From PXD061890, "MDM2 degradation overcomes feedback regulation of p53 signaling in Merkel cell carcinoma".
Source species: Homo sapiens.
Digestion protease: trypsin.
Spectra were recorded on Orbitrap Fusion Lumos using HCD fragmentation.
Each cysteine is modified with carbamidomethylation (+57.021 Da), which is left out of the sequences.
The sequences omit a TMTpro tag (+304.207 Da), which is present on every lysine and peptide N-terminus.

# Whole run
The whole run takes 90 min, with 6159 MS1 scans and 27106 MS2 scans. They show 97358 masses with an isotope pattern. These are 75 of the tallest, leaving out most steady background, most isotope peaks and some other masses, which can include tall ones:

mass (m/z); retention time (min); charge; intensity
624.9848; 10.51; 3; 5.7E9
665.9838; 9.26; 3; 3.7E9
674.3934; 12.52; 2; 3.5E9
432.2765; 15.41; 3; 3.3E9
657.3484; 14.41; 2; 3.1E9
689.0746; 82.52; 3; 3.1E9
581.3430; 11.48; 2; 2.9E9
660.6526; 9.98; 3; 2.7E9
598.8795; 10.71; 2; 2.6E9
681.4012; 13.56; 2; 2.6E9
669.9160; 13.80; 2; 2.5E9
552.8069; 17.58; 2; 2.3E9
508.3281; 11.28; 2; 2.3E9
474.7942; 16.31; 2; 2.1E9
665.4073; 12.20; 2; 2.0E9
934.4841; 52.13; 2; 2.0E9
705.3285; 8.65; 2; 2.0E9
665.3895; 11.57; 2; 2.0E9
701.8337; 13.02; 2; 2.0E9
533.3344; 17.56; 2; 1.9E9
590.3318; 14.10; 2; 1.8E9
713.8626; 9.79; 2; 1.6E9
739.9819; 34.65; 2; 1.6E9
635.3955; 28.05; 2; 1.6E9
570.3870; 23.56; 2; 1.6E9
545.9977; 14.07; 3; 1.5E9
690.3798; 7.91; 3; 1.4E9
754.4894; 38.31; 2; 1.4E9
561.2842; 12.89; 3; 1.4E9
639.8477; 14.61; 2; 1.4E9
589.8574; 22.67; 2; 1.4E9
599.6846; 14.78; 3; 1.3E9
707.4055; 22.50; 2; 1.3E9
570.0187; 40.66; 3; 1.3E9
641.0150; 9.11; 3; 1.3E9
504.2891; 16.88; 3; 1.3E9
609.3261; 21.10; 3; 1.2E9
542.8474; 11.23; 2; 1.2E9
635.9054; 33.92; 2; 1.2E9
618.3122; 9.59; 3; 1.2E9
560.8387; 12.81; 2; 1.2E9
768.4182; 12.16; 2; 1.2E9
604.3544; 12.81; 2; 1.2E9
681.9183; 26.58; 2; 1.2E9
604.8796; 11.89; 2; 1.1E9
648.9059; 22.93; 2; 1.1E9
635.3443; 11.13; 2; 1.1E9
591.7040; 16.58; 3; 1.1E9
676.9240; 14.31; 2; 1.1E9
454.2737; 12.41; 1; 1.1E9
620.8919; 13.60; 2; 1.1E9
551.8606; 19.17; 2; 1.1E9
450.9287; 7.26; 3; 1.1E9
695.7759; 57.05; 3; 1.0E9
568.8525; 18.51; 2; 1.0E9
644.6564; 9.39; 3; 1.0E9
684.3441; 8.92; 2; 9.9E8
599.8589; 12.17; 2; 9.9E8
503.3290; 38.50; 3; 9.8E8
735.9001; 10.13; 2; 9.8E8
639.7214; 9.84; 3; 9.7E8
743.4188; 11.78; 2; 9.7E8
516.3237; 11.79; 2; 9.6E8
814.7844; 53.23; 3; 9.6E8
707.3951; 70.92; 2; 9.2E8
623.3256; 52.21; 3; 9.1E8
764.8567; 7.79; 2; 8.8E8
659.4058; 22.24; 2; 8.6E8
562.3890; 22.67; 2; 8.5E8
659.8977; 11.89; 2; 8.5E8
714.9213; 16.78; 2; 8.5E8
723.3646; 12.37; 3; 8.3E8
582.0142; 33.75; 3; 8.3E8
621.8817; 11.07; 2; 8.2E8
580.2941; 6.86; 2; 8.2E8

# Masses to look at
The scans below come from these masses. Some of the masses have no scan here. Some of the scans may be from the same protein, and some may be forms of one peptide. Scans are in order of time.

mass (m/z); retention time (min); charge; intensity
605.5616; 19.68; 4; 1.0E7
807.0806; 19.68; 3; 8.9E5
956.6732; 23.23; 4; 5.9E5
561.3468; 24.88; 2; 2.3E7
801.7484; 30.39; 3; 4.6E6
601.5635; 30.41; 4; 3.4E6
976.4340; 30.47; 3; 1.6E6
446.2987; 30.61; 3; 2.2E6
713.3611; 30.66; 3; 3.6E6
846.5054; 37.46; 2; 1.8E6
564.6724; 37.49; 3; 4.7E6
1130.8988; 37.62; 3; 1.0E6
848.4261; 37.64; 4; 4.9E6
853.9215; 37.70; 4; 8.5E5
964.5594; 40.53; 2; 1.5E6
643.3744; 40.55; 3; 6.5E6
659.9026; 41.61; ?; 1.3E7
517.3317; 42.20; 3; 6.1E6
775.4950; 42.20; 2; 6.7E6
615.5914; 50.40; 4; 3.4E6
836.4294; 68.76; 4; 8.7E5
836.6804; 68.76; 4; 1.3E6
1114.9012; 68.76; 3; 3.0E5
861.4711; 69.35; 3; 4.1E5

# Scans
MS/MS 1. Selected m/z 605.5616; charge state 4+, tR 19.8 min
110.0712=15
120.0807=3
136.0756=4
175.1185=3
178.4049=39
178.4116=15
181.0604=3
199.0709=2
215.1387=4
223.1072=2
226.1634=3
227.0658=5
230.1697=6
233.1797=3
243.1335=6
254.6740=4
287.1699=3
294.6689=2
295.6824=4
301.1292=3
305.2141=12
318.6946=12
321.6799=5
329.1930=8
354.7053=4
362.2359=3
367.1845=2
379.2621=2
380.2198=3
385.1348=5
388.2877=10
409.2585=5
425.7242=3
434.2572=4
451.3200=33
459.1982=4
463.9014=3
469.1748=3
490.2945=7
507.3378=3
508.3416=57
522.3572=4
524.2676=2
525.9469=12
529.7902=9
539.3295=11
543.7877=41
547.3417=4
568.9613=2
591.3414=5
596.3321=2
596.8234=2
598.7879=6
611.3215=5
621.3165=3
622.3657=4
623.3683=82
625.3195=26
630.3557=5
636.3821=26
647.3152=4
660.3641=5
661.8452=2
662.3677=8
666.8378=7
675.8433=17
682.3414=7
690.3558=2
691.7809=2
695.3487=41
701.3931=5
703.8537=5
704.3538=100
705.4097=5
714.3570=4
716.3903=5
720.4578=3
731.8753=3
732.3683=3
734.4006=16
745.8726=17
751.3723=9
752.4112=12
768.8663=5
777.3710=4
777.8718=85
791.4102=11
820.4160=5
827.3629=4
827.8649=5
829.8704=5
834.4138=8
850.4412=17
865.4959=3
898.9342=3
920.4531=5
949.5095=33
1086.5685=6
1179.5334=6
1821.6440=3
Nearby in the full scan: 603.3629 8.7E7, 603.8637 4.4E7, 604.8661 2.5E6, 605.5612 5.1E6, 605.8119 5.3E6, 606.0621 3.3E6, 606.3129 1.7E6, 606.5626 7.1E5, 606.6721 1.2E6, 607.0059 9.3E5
Assigned peaks: 451.3200: y1 +K; 226.1634: y1^2+; 508.3416: y2 +G; 254.6740: y2^2+; 623.3683: y3 +D; 752.4112: y4 +E; 865.4959: y5 +L; 362.2359: b1 +G; 490.2945: b2 +Q; 591.3414: b3 +T; 751.3723: b4 +C; 850.4412: b5 +V; 949.5095: b6 +V; 1086.5685: b7 +H; 543.7877: b7^2+; 625.3195: b8^2+ +Y; 675.8433: b9^2+ +T; 704.3538: b10^2+ +G; 777.8718: b11^2+ +M(+15.99); 834.4138: b12^2+ +L; 898.9342: b13^2+ +E; 734.4006: y4-H2O; 666.8378: b9-H2O^2+; 695.3487: b10-H2O^2+; 768.8663: b11-H2O^2+; 215.1387: int. LE-CO; 243.1335: int. LE; 301.1292: int. HY; 459.1982: int. HYTG; 469.1748: int. YTGM(+15.99); 110.0712: imm H; 136.0756: imm Y; 305.2141: intact tag
Likeliest peptide: GQTCVVHYTGM(+15.99)LEDGK (0.99)

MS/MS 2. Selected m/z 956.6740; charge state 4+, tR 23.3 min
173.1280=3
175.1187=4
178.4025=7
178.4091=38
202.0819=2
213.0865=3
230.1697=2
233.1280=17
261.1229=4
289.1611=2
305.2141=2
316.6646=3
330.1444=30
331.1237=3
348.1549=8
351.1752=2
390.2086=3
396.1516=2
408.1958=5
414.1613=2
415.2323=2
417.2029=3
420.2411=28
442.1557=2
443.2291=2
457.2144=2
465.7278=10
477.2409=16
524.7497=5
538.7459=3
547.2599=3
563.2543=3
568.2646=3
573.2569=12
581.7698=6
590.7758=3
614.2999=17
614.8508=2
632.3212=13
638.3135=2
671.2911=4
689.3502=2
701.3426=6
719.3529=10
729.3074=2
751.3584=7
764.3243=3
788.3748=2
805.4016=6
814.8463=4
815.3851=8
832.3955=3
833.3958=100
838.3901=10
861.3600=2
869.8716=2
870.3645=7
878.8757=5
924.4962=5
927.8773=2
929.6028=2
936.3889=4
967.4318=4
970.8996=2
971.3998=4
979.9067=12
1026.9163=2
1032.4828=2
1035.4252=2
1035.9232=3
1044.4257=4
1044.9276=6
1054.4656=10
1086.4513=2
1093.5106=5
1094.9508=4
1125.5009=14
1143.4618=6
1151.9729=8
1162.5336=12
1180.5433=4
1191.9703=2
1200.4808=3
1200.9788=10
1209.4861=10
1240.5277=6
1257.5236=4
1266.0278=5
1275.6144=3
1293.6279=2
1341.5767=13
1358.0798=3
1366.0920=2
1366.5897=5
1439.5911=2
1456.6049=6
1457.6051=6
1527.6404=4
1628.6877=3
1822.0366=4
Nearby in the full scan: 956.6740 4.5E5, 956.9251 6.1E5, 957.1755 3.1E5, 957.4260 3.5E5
Assigned peaks: 175.1187: y1 +R; 289.1611: y2 +N; 390.2086: y3 +T; 477.2409: y4 +S; 614.2999: y5 +H; 751.3584: y6 +H; 838.3901: y7 +S; 967.4318: y8 +E; 1054.4656: y9 +S; 1125.5009: y10 +A; 563.2543: y10^2+; 1240.5277: y11 +D; 1341.5767: y12 +T; 671.2911: y12^2+; 1456.6049: y13 +D; 1527.6404: y14 +A; 764.3243: y14^2+; 1628.6877: y15 +T; 814.8463: y15^2+; 878.8757: y16^2+ +Q; 936.3889: y17^2+ +D; 979.9067: y18^2+ +S; 1044.4257: y19^2+ +E; 1094.9508: y20^2+ +T; 1151.9729: y21^2+ +N; 1209.4861: y22^2+ +D; 1266.0278: y23^2+ +L; 1366.0920: y25^2+ +SL; 420.2411: b1 +D; 632.3212: b3 +PD; 719.3529: b4 +S; 833.3958: b5 +N; 1093.5106: b7 +PY; 1180.5433: b8 +S; 1293.6279: b9 +L; 869.8716: y16-H2O^2+; 870.3645: y16-NH3^2+; 927.8773: y17-NH3^2+; 970.8996: y18-H2O^2+; 971.3998: y18-NH3^2+; 1035.4252: y19-H2O^2+; 1035.9232: y19-NH3^2+; 1143.4618: y21-NH3^2+; 1200.4808: y22-H2O^2+; 1200.9788: y22-NH3^2+; 1257.5236: y23-NH3^2+; 701.3426: b4-H2O; 815.3851: b5-H2O; 1162.5336: b8-H2O; 1275.6144: b9-H2O; 805.4016: a5; 202.0819: int. SN; 213.0865: int. PD; 233.1280: int. PY-CO; 261.1229: int. PY; 330.1444: int. PYS-H2O; 331.1237: int. DNT; 348.1549: int. PYS; 414.1613: int. PDSN; 689.3502: int. PYSLLD; 305.2141: intact tag; 1044.9276: y19^2+ isotope; 1366.5897: y25^2+ isotope; 1457.6051: y13 isotope
Likeliest peptide: DPDSNPYSLLDNTESDQTADTDASESHHSTNR (0.99)

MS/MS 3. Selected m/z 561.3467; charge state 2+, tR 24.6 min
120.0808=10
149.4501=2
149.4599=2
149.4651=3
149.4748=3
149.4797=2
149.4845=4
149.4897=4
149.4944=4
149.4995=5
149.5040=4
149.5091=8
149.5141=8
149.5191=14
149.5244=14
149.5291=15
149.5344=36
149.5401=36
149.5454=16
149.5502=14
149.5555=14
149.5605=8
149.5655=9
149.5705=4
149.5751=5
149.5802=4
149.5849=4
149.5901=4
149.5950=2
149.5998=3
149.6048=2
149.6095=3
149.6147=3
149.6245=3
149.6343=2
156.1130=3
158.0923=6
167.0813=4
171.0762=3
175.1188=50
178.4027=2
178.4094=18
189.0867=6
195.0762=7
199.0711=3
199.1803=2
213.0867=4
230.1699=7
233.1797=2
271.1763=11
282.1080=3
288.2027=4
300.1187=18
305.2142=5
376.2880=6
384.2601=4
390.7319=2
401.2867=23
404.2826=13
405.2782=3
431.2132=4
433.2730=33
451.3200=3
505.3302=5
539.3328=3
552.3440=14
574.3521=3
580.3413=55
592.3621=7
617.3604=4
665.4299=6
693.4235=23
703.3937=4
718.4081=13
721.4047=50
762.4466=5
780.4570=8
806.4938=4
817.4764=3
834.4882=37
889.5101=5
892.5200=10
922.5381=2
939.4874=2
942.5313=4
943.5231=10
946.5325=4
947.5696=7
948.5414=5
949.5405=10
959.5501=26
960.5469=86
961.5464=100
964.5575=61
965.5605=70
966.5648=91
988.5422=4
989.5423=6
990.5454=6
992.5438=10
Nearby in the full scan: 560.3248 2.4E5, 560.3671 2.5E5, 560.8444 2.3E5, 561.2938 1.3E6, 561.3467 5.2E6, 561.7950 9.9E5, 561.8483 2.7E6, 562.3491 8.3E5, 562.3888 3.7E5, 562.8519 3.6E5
Assigned peaks: 175.1188: y1 +R; 288.2027: y2 +L; 401.2867: y3 +L; 617.3604: y5 +SE; 718.4081: y6 +T; 404.2826: b1 +V; 505.3302: b2 +T; 592.3621: b3 +S; 721.4047: b4 +E; 834.4882: b5 +L; 947.5696: b6 +L; 158.0923: y1-NH3; 271.1763: y2-NH3; 384.2601: y3-NH3; 574.3521: b3-H2O; 703.3937: b4-H2O; 376.2880: a1; 806.4938: a5; 552.3440: precursor-H2O^2+; 431.2132: int. TSEL; 305.2142: intact tag
Likeliest peptide: VTSELLR (0.99)

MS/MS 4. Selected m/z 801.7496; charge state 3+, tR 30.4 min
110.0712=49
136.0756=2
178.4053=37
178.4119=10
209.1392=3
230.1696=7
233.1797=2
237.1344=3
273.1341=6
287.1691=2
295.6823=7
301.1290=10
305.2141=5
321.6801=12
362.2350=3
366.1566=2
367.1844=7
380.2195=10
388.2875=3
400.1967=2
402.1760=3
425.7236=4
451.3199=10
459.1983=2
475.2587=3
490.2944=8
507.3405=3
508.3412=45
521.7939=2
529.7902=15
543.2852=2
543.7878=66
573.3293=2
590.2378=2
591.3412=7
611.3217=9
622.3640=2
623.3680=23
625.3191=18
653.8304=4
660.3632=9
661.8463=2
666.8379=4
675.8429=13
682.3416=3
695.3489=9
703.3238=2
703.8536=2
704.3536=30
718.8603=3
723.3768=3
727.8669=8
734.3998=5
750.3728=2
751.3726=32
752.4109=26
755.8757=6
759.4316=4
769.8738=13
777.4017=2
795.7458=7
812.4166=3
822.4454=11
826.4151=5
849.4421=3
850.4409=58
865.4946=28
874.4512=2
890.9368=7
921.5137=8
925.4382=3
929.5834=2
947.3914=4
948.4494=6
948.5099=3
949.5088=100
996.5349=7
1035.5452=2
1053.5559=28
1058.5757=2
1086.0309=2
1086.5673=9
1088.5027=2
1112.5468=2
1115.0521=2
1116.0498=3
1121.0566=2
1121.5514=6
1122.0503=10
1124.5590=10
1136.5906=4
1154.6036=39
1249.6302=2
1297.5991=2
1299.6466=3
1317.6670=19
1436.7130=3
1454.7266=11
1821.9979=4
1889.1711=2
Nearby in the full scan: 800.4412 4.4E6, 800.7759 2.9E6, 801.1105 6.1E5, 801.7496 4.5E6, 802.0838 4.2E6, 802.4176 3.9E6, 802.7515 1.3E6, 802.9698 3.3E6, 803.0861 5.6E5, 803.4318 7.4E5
Compared with scan 1, this peptide measures about 15.99 Da lighter. Shared peaks include that scan's b8^2+, b9^2+, b10^2+, y1, y2, y3, y4 and y5. Shifted by that mass, divided by the ion's charge: that scan's b11^2+ to 769.8738, b12^2+ to 826.4151, b13^2+ to 890.9368.
Assigned peaks: 451.3199: y1 +K; 508.3412: y2 +G; 623.3680: y3 +D; 752.4109: y4 +E; 865.4946: y5 +L; 996.5349: y6 +M; 1053.5559: y7 +G; 1154.6036: y8 +T; 1317.6670: y9 +Y; 1454.7266: y10 +H; 727.8669: y10^2+; 777.4017: y11^2+ +V; 362.2350: b1 +G; 490.2944: b2 +Q; 591.3412: b3 +T; 751.3726: b4 +C; 850.4409: b5 +V; 949.5088: b6 +V; 1086.5673: b7 +H; 543.7878: b7^2+; 1249.6302: b8 +Y; 625.3191: b8^2+; 675.8429: b9^2+ +T; 704.3536: b10^2+ +G; 769.8738: b11^2+ +M; 826.4151: b12^2+ +L; 890.9368: b13^2+ +E; 948.4494: b14^2+ +D; 734.3998: y4-H2O; 1035.5452: y7-H2O; 1136.5906: y8-H2O; 1299.6466: y9-H2O; 1436.7130: y10-H2O; 718.8603: y10-H2O^2+; 573.3293: b3-H2O; 666.8379: b9-H2O^2+; 695.3489: b10-H2O^2+; 723.3768: a4; 822.4454: a5; 921.5137: a6; 1058.5757: a7; 795.7458: precursor-H2O^3+; 209.1392: int. VH-CO; 237.1344: int. VH; 273.1341: int. HY-CO; 301.1290: int. HY; 400.1967: int. VHY; 402.1760: int. HYT; 459.1983: int. HYTG; 110.0712: imm H; 136.0756: imm Y; 305.2141: intact tag
Likeliest peptide: GQTCVVHYTGMLEDGK (0.99)

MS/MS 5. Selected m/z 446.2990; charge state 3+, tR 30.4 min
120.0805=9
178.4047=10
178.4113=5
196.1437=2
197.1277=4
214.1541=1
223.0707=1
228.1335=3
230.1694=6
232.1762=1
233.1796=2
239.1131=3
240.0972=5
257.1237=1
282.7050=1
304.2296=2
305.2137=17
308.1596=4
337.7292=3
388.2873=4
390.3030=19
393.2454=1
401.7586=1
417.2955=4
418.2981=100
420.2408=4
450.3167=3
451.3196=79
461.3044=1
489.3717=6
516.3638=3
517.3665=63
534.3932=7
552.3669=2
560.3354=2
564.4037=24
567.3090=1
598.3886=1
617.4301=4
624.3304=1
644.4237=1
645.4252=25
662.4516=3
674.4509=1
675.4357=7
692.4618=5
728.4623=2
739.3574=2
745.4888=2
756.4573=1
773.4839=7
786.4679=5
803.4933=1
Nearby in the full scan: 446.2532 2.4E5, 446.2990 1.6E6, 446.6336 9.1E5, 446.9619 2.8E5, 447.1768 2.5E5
Assigned peaks: 451.3196: y1 +K; 564.4037: y2 +I; 282.7050: y2^2+; 692.4618: y3 +Q; 418.2981: b1 +L; 645.4252: b4 +GVA; 773.4839: b5 +Q; 674.4509: y3-H2O; 675.4357: y3-NH3; 745.4888: y4-H2O; 756.4573: b5-NH3; 390.3030: a1; 617.4301: a4; 228.1335: int. GVA; 305.2137: intact tag
Likeliest peptide: LGVAQIK (0.80); or LVGAQIK (0.05)
Two adjacent residues could be the other way round.

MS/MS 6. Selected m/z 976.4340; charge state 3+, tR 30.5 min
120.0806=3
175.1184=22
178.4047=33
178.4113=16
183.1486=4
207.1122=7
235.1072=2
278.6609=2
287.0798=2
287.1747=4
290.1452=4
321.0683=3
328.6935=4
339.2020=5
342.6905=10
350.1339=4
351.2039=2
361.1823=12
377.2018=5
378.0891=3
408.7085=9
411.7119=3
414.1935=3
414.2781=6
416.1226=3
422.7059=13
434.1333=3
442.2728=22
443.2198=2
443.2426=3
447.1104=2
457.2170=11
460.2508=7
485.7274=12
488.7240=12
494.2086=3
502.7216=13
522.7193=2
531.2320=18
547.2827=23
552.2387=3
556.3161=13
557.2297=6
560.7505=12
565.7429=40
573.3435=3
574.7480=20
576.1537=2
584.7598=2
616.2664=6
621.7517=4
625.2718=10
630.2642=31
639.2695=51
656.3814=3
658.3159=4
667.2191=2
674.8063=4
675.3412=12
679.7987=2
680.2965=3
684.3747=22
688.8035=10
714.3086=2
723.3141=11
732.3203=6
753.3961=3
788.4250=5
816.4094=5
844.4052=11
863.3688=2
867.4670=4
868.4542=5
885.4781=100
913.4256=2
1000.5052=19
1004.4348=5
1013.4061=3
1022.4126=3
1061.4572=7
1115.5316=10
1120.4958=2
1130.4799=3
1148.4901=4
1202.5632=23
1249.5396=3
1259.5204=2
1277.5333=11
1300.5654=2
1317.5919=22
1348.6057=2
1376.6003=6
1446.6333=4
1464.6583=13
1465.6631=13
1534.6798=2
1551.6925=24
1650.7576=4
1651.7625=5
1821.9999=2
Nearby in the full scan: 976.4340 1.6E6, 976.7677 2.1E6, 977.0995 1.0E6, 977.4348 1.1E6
Assigned peaks: 175.1184: y1 +R; 290.1452: y2 +D; 361.1823: y3 +A; 460.2508: y4 +V; 547.2827: y5 +S; 675.3412: y6 +Q; 788.4250: y7 +L; 885.4781: y8 +P; 443.2426: y8^2+; 1000.5052: y9 +D; 1115.5316: y10 +D; 1202.5632: y11 +S; 1317.5919: y12 +D; 1464.6583: y13 +F; 1551.6925: y14 +S; 1650.7576: y15 +V; 442.2728: b1 +H; 556.3161: b2 +N; 278.6609: b2^2+; 684.3747: b3 +Q; 342.6905: b3^2+; 844.4052: b4 +C; 422.7059: b4^2+; 1004.4348: b5 +C; 502.7216: b5^2+; 1061.4572: b6 +G; 531.2320: b6^2+; 1148.4901: b7 +S; 574.7480: b7^2+; 1277.5333: b8 +E; 639.2695: b8^2+; 1376.6003: b9 +V; 688.8035: b9^2+; 732.3203: b10^2+ +S; 863.3688: b12^2+ +FD; 443.2198: y4-NH3; 658.3159: y6-NH3; 867.4670: y8-H2O; 868.4542: y8-NH3; 1300.5654: y12-NH3; 414.1935: b4-NH3^2+; 494.2086: b5-NH3^2+; 522.7193: b6-NH3^2+; 1130.4799: b7-H2O; 565.7429: b7-H2O^2+; 1259.5204: b8-H2O; 630.2642: b8-H2O^2+; 679.7987: b9-H2O^2+; 680.2965: b9-NH3^2+; 723.3141: b10-H2O^2+; 414.2781: a1; 656.3814: a3; 816.4094: a4; 1120.4958: a7; 1249.5396: a8; 1348.6057: a9; 207.1122: int. SF-CO; 235.1072: int. SF; 321.0683: int. CC; 339.2020: int. PLQ; 350.1339: int. SFD; 378.0891: int. CCG; 434.1333: int. CGSE; 120.0806: imm F; 1465.6631: y13 isotope; 1651.7625: y15 isotope
Likeliest peptide: HNQCCGSEVSFDSDDPLQSVADR (0.99)

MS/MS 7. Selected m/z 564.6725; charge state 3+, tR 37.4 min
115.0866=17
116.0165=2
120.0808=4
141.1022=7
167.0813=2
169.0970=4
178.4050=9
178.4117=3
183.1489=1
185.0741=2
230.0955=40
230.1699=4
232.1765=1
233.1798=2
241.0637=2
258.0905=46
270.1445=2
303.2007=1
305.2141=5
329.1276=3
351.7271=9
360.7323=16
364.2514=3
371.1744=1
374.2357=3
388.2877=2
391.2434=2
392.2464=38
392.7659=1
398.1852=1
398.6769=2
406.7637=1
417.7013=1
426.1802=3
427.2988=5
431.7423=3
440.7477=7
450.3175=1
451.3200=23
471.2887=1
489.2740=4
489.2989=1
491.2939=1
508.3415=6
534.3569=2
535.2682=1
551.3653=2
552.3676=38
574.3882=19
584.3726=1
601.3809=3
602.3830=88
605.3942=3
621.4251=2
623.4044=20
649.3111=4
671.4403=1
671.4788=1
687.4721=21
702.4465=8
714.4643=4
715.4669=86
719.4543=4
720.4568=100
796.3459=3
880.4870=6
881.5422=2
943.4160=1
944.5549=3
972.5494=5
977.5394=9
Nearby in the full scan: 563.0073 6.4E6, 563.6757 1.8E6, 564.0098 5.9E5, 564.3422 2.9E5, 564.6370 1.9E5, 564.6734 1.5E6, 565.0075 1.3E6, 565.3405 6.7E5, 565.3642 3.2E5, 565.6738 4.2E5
Assigned peaks: 451.3200: y1 +K; 552.3676: y2 +T; 623.4044: y3 +A; 720.4568: y4 +P; 360.7323: y4^2+; 880.4870: y5 +C; 440.7477: y5^2+; 977.5394: y6 +P; 489.2740: y6^2+; 392.2464: b1 +S; 489.2989: b2 +P; 602.3830: b3 +L; 715.4669: b4 +L; 972.5494: b6 +PC; 534.3569: y2-H2O; 605.3942: y3-H2O; 303.2007: y3-H2O^2+; 702.4465: y4-H2O; 351.7271: y4-H2O^2+; 431.7423: y5-H2O^2+; 471.2887: b2-H2O; 584.3726: b3-H2O; 364.2514: a1; 574.3882: a3; 687.4721: a4; 944.5549: a6; 141.1022: int. PA-CO; 169.0970: int. PA; 230.0955: int. PC-CO; 258.0905: int. PC; 270.1445: int. PAT; 329.1276: int. CPA; 371.1744: int. LPC; 426.1802: int. PCPA; 305.2141: intact tag
Likeliest peptide: SPLLPCPATK (0.99)

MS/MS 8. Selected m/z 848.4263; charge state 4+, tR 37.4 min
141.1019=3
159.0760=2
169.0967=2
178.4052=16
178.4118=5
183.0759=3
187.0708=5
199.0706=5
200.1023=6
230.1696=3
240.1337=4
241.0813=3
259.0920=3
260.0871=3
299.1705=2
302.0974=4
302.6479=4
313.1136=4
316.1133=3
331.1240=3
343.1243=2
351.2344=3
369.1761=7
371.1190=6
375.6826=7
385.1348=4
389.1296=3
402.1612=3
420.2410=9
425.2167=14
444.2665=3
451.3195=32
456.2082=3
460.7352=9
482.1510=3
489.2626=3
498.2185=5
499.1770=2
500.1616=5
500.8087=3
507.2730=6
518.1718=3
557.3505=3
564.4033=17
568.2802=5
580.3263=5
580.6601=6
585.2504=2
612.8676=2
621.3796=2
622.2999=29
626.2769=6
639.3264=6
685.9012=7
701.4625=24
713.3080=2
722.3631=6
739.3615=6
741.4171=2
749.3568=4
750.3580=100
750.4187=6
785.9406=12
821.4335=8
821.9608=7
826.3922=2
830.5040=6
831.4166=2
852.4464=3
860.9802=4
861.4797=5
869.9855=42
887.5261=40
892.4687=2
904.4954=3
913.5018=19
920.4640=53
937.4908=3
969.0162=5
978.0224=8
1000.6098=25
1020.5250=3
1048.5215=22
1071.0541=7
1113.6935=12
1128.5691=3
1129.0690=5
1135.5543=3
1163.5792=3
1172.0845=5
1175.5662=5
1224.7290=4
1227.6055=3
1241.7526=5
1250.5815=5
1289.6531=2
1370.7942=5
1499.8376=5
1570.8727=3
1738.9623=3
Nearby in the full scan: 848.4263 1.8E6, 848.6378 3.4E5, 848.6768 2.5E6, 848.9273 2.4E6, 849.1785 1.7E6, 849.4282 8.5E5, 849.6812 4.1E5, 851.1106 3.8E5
Assigned peaks: 451.3195: y1 +K; 564.4033: y2 +I; 701.4625: y3 +H; 351.2344: y3^2+; 830.5040: y4 +E; 887.5261: y5 +G; 444.2665: y5^2+; 1000.6098: y6 +L; 500.8087: y6^2+; 1113.6935: y7 +L; 557.3505: y7^2+; 1241.7526: y8 +Q; 621.3796: y8^2+; 1370.7942: y9 +E; 685.9012: y9^2+; 1499.8376: y10 +E; 750.4187: y10^2+; 1570.8727: y11 +A; 785.9406: y11^2+; 1738.9623: y13 +PA; 869.9855: y13^2+; 580.3263: y13^3+; 913.5018: y14^2+ +S; 978.0224: y15^2+ +E; 1071.0541: y17^2+ +GE; 1128.5691: y18^2+ +D; 1172.0845: y19^2+ +S; 420.2410: b1 +D; 507.2730: b2 +S; 622.2999: b3 +D; 750.3580: b4 +Q; 920.4640: b6 +VA; 1048.5215: b7 +Q; 1135.5543: b8 +S; 1250.5815: b9 +D; 1224.7290: y8-NH3; 612.8676: y8-NH3^2+; 741.4171: y10-H2O^2+; 860.9802: y13-H2O^2+; 861.4797: y13-NH3^2+; 904.4954: y14-H2O^2+; 969.0162: y15-H2O^2+; 1163.5792: y19-NH3^2+; 1227.6055: y20-NH3^2+; 489.2626: b2-H2O; 831.4166: b5-H2O; 722.3631: a4; 892.4687: a6; 1020.5250: a7; 141.1019: int. PA-CO; 159.0760: int. GE-CO; 169.0967: int. PA; 187.0708: int. GE; 200.1023: int. AQ; 240.1337: int. PAA; 241.0813: int. EE-H2O; 259.0920: int. EE; 260.0871: int. SDG; 299.1705: int. QVA; 302.0974: int. DGE; 313.1136: int. SDQ-H2O; 316.1133: int. GEE; 331.1240: int. SDQ; 369.1761: int. PAAE; 389.1296: int. SDGE; 402.1612: int. AQSD; 498.2185: int. PAAEE; 626.2769: int. PAAEEQ; 580.6601: y13^3+ isotope; 1129.0690: y18^2+ isotope
Likeliest peptide: DSDQVAQSDGEESPAAEEQLLGEHIK (0.99)

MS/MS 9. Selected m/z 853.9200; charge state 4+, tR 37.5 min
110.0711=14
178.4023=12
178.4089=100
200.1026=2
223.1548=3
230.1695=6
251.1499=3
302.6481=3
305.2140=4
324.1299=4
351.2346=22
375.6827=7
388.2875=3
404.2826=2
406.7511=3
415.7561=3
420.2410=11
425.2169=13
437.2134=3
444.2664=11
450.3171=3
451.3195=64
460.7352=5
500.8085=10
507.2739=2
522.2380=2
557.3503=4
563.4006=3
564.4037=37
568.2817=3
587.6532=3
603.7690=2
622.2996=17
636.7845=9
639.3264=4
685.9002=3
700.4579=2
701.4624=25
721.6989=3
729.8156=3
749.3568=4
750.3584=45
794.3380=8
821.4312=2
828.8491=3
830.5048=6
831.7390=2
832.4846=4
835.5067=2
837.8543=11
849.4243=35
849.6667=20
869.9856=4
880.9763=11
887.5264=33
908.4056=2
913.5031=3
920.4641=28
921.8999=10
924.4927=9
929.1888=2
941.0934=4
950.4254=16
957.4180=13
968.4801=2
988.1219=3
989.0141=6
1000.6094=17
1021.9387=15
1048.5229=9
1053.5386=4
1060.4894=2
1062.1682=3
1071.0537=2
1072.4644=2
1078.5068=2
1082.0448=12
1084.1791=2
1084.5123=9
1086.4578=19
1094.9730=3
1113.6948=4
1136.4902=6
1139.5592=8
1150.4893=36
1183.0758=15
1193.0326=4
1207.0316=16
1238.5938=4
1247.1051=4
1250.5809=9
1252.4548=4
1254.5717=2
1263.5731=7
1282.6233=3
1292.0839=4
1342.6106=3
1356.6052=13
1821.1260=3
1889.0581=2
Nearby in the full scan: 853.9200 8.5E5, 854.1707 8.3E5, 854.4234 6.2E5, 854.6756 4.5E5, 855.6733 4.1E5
Assigned peaks: no ion series assigned
Likeliest peptide: none found

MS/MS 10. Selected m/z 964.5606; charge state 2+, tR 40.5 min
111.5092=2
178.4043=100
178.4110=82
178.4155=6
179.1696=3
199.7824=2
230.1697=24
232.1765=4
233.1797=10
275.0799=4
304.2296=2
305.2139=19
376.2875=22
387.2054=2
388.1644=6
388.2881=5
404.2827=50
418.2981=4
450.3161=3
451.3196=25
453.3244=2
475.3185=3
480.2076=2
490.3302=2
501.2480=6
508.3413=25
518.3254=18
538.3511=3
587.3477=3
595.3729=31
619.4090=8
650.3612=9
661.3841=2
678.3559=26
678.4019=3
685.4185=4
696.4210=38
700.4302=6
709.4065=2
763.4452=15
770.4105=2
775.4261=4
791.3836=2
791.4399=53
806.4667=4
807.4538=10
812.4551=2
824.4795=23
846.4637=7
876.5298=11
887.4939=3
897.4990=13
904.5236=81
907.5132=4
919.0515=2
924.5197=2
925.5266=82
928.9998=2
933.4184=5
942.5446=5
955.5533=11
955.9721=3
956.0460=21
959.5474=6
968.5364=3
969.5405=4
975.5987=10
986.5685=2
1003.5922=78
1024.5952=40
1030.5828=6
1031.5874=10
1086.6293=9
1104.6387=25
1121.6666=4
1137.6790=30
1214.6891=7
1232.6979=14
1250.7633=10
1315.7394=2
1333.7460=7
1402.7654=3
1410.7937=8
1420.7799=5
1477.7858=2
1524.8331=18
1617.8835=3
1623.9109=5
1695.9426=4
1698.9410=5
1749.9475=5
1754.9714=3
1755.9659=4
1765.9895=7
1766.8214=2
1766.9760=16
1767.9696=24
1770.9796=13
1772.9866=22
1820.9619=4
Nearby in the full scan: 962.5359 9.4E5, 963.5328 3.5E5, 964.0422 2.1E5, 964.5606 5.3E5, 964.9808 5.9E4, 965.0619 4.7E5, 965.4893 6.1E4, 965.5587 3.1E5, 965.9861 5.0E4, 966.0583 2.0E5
Assigned peaks: 451.3196: y1 +K; 508.3413: y2 +G; 595.3729: y3 +S; 696.4210: y4 +T; 824.4795: y5 +Q; 925.5266: y6 +T; 1024.5952: y7 +V; 1137.6790: y8 +L; 1250.7633: y9 +L; 1410.7937: y10 +C; 1524.8331: y11 +N; 404.2827: b1 +V; 518.3254: b2 +N; 678.3559: b3 +C; 791.4399: b4 +L; 904.5236: b5 +L; 1003.5922: b6 +V; 1104.6387: b7 +T; 1232.6979: b8 +Q; 1333.7460: b9 +T; 1420.7799: b10 +S; 806.4667: y5-H2O; 807.4538: y5-NH3; 907.5132: y6-H2O; 887.4939: b5-NH3; 986.5685: b6-NH3; 1086.6293: b7-H2O; 1214.6891: b8-H2O; 1315.7394: b9-H2O; 1402.7654: b10-H2O; 376.2875: a1; 490.3302: a2; 650.3612: a3; 763.4452: a4; 876.5298: a5; 975.5987: a6; 955.5533: precursor-H2O^2+; 956.0460: precursor-NH3^2+; 275.0799: int. NC; 387.2054: int. CLL; 388.1644: int. NCL; 501.2480: int. NCLL; 305.2139: intact tag
Likeliest peptide: VNCLLVTQTSGK (0.99)

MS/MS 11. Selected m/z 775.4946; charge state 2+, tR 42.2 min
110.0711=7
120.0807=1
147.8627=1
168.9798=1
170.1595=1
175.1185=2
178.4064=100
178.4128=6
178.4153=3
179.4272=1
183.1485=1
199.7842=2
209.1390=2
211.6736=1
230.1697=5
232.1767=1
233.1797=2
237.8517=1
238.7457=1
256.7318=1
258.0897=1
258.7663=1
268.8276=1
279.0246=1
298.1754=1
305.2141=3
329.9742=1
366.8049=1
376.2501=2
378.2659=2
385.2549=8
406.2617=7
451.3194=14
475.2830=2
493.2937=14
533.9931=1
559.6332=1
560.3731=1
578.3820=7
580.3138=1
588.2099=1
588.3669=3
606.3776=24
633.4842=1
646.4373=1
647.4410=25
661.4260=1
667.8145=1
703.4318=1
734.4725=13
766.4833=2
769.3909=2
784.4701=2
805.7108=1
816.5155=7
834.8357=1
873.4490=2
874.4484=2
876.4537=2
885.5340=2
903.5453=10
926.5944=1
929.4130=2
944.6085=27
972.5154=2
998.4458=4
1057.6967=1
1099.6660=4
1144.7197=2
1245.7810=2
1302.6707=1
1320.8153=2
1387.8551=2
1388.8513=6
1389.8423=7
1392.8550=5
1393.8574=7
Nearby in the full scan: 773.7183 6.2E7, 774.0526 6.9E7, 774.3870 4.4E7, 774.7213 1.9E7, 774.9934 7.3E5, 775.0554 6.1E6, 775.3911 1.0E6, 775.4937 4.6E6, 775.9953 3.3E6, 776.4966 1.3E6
Assigned peaks: 451.3194: y1 +K; 647.4410: y3 +PV; 734.4725: y4 +S; 944.6085: y6 +PL; 1057.6967: y7 +L; 1144.7197: y8 +S; 406.2617: b1 +T; 493.2937: b2 +S; 606.3776: b3 +L; 703.4318: b4 +P; 816.5155: b5 +L; 903.5453: b6 +S; 1099.6660: b8 +PV; 926.5944: y6-H2O; 475.2830: b2-H2O; 588.3669: b3-H2O; 885.5340: b6-H2O; 378.2659: a1; 578.3820: a3; 766.4833: precursor-H2O^2+; 298.1754: int. SLP; 305.2141: intact tag
Likeliest peptide: TSLPLSPVK (0.99)

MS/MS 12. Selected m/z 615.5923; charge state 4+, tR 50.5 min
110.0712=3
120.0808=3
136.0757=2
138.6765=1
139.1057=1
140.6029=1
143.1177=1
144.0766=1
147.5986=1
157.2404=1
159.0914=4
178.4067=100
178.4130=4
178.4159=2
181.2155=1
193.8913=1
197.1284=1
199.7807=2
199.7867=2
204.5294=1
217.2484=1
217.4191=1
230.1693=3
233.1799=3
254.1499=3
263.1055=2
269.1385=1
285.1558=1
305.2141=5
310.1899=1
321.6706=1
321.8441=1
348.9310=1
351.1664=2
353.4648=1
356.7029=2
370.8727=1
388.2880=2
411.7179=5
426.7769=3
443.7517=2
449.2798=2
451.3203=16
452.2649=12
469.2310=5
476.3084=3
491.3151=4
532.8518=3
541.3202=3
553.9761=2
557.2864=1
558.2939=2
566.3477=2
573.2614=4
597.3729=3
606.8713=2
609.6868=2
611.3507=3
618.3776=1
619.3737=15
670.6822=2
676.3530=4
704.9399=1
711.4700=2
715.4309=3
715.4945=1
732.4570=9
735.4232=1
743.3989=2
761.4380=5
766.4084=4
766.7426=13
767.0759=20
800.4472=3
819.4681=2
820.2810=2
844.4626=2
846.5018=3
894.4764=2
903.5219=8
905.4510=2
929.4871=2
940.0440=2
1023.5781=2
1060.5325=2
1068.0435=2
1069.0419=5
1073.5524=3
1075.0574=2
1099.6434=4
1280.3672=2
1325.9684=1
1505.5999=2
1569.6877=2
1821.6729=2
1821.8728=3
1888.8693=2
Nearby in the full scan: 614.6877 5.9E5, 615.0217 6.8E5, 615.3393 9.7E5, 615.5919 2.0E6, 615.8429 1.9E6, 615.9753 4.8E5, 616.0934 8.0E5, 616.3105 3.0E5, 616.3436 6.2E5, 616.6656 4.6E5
Assigned peaks: no ion series assigned
Likeliest peptide: unidentified

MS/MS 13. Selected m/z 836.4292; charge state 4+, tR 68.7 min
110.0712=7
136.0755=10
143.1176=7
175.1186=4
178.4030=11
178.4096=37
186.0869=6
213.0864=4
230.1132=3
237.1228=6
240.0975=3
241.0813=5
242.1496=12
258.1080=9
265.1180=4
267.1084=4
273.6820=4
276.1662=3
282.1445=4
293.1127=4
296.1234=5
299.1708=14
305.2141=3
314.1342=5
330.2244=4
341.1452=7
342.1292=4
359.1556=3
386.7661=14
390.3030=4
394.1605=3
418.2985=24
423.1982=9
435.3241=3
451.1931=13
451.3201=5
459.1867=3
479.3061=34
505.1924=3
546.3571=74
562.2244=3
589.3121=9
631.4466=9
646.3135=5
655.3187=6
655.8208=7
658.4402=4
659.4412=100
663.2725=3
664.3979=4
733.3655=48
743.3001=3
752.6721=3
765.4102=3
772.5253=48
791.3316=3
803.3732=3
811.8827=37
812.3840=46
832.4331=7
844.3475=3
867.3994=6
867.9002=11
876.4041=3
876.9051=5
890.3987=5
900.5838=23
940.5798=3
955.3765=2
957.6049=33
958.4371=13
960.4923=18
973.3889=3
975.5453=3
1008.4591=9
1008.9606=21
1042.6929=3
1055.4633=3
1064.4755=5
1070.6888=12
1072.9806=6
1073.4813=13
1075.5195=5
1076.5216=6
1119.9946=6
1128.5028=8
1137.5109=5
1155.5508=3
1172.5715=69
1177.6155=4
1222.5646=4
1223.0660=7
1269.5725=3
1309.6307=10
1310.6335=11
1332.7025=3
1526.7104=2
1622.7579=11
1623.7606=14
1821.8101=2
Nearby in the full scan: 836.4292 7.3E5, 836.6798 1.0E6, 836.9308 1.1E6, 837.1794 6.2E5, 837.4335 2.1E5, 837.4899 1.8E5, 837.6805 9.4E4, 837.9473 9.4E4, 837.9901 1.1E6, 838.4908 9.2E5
Assigned peaks: 175.1186: y1 +R; 276.1662: y2 +T; 733.3655: y6; 832.4331: y7 +V; 960.4923: y8 +Q; 1075.5195: y9 +D; 1172.5715: y10 +P; 1309.6307: y11 +H; 655.3187: y11^2+; 1622.7579: y14 +PSE; 811.8827: y14^2+; 876.4041: y15^2+ +E; 1008.4591: y17^2+ +TY; 1072.9806: y18^2+ +E; 418.2985: b1 +I; 546.3571: b2 +Q; 659.4412: b3 +I; 772.5253: b4 +L; 900.5838: b5 +Q; 957.6049: b6 +G; 1070.6888: b7 +L; 1155.5508: y10-NH3; 646.3135: y11-H2O^2+; 803.3732: y14-NH3^2+; 867.3994: y15-H2O^2+; 1064.4755: y18-NH3^2+; 1128.5028: y19-NH3^2+; 940.5798: b6-NH3; 390.3030: a1; 631.4466: a3; 1042.6929: a7; 186.0869: int. QG; 213.0864: int. PD; 230.1132: int. QE-CO; 237.1228: int. TY-CO; 240.0975: int. QE-H2O; 242.1496: int. QI; 258.1080: int. QE; 265.1180: int. TY; 267.1084: int. EH; 293.1127: int. YE; 296.1234: int. EPS-H2O; 299.1708: int. LQG; 314.1342: int. EPS; 341.1452: int. PDQ; 359.1556: int. QET; 394.1605: int. ETY; 451.1931: int. PSEH; 663.2725: int. PSEHPD; 110.0712: imm H; 136.0755: imm Y; 305.2141: intact tag; 655.8208: y11^2+ isotope; 812.3840: y14^2+ isotope; 867.9002: y15-H2O^2+ isotope; 876.9051: y15^2+ isotope; 1008.9606: y17^2+ isotope; 1073.4813: y18^2+ isotope; 1076.5216: y9 isotope; 1310.6335: y11 isotope; 1623.7606: y14 isotope
Likeliest peptide: IQILQGLQETYEPSEHPDQVPCSLTR (0.99)

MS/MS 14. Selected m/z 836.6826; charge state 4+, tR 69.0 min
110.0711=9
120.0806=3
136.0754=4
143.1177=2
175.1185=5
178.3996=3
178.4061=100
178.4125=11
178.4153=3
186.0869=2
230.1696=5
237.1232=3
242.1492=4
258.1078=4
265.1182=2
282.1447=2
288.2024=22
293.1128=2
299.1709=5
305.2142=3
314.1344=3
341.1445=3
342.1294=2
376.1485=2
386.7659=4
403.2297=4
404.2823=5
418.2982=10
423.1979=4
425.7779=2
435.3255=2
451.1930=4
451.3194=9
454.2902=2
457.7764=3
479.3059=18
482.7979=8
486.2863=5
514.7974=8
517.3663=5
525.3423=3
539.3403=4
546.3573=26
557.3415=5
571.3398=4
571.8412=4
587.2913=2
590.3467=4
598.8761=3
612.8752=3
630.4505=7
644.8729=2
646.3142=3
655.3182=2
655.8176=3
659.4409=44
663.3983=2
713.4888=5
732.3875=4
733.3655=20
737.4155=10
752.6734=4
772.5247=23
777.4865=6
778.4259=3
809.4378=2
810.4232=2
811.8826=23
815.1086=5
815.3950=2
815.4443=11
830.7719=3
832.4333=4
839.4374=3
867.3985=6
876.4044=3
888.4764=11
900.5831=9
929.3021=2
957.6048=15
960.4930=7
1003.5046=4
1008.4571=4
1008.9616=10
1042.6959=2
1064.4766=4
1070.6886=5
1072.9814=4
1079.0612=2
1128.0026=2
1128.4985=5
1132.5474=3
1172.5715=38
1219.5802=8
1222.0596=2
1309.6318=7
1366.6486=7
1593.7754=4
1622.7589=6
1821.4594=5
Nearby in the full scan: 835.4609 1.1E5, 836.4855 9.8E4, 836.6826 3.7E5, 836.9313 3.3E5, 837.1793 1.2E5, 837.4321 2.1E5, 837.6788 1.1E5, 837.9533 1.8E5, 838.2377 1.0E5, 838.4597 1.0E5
Assigned peaks: 175.1185: y1 +R; 733.3655: y6; 832.4333: y7 +V; 960.4930: y8 +Q; 1172.5715: y10 +PD; 1309.6318: y11 +H; 655.3182: y11^2+; 1622.7589: y14 +PSE; 811.8826: y14^2+; 876.4044: y15^2+ +E; 1008.4571: y17^2+ +TY; 1072.9814: y18^2+ +E; 1222.0596: y21^2+ +GLQ; 418.2982: b1 +I; 546.3573: b2 +Q; 659.4409: b3 +I; 772.5247: b4 +L; 900.5831: b5 +Q; 957.6048: b6 +G; 1070.6886: b7 +L; 646.3142: y11-H2O^2+; 867.3985: y15-H2O^2+; 1064.4766: y18-NH3^2+; 1128.0026: y19-H2O^2+; 1128.4985: y19-NH3^2+; 1042.6959: a7; 186.0869: int. QG; 237.1232: int. TY-CO; 242.1492: int. QI; 258.1078: int. QE; 265.1182: int. TY; 293.1128: int. YE; 299.1709: int. LQG; 314.1344: int. EPS; 341.1445: int. PDQ; 451.1930: int. PSEH; 110.0711: imm H; 136.0754: imm Y; 305.2142: intact tag; 655.8176: y11^2+ isotope; 1008.9616: y17^2+ isotope
Likeliest peptide: IQILQGLQETYEPSEHPDQVPCSLTR picked at isotope +1 (0.99)

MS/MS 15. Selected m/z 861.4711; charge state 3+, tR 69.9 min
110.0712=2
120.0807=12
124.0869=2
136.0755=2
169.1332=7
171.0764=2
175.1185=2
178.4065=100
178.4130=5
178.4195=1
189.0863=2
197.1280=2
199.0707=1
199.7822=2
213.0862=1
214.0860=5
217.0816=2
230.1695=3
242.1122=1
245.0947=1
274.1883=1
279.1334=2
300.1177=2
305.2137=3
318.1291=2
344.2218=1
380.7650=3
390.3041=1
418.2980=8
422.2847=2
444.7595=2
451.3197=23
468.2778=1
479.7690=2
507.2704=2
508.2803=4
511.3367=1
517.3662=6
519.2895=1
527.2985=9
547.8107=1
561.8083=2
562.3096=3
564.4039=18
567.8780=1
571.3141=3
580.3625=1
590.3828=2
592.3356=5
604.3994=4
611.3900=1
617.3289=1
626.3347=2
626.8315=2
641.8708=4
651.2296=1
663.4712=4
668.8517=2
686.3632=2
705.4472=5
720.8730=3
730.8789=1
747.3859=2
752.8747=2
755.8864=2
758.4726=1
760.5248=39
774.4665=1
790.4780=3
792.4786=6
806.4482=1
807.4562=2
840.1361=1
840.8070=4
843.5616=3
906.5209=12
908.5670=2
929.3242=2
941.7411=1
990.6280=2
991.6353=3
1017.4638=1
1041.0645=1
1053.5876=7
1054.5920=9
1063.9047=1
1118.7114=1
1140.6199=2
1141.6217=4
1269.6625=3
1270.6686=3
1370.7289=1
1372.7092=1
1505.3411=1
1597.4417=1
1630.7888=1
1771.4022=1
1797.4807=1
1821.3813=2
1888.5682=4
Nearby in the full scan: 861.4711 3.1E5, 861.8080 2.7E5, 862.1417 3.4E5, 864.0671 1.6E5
Assigned peaks: 451.3197: y1 +K; 564.4039: y2 +L; 663.4712: y3 +V; 760.5248: y4 +P; 380.7650: y4^2+; 418.2980: b1 +I; 517.3662: b2 +V; 604.3994: b3 +S; 705.4472: b4 +T; 792.4786: b5 +S; 906.5209: b6 +N; 1053.5876: b7 +F; 1140.6199: b8 +S; 1269.6625: b9 +E; 843.5616: y5-CH4SO; 990.6280: y6-CH4SO; 774.4665: b5-H2O; 390.3041: a1; 840.1361: precursor-CH4SO^3+; 300.1177: int. SET-H2O; 318.1291: int. SET; 120.0807: imm F; 305.2137: intact tag; 1054.5920: b7 isotope; 1270.6686: b9 isotope
Likeliest peptide: IVSTSNFSETSAFM(+15.99)PVLK (0.99)

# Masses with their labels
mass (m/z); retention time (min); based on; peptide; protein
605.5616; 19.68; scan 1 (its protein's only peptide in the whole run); GQTCVVHYTGM(+15.99)LEDGK; FKBP1A (rests on one peptide)
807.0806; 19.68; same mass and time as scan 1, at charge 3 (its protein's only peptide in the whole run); GQTCVVHYTGM(+15.99)LEDGK; FKBP1A (rests on one peptide)
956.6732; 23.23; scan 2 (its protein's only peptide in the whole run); DPDSNPYSLLDNTESDQTADTDASESHHSTNR; FXR1 (rests on one peptide)
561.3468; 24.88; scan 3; VTSELLR; XPNPEP1 (or a close relative)
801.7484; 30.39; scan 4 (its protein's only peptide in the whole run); GQTCVVHYTGMLEDGK; FKBP1A (rests on one peptide)
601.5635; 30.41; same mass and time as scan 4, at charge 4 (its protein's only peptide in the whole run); GQTCVVHYTGMLEDGK; FKBP1A (rests on one peptide)
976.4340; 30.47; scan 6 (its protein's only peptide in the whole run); HNQCCGSEVSFDSDDPLQSVADR; ZDBF2 (rests on one peptide)
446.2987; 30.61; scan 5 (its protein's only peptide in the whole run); LGVAQIK (uncertain); HMGXB3, if the peptide is right (rests on one peptide)
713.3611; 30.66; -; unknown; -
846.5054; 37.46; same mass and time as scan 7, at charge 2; SPLLPCPATK; ZNF106
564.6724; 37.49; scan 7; SPLLPCPATK; ZNF106
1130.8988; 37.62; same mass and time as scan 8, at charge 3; DSDQVAQSDGEESPAAEEQLLGEHIK; SEC31A
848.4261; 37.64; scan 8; DSDQVAQSDGEESPAAEEQLLGEHIK; SEC31A
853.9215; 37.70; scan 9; unknown; -
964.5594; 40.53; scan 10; VNCLLVTQTSGK; ZNF106
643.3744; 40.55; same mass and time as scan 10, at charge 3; VNCLLVTQTSGK; ZNF106
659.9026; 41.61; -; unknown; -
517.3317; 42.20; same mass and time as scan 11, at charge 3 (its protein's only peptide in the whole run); TSLPLSPVK; ANKLE2 (rests on one peptide)
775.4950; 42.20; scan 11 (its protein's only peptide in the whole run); TSLPLSPVK; ANKLE2 (rests on one peptide)
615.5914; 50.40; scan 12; unknown; -
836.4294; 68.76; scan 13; IQILQGLQETYEPSEHPDQVPCSLTR; ZNF106
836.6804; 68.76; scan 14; IQILQGLQETYEPSEHPDQVPCSLTR picked at isotope +1; ZNF106
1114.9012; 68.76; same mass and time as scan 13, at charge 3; IQILQGLQETYEPSEHPDQVPCSLTR; ZNF106
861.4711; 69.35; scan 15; IVSTSNFSETSAFM(+15.99)PVLK; SEC31A

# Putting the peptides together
- Scans 7, 10, 13 and 14: 3 peptides of Zinc finger protein 106 (ZNF106, Q9H2Y7). These scans cover residues 452-461, 1110-1135 and 1574-1585 of its 1883 residues.
- Scans 8 and 15: 2 peptides of Protein transport protein Sec31A (SEC31A, O94979). These scans cover residues 520-545 and 1192-1209 of its 1220 residues.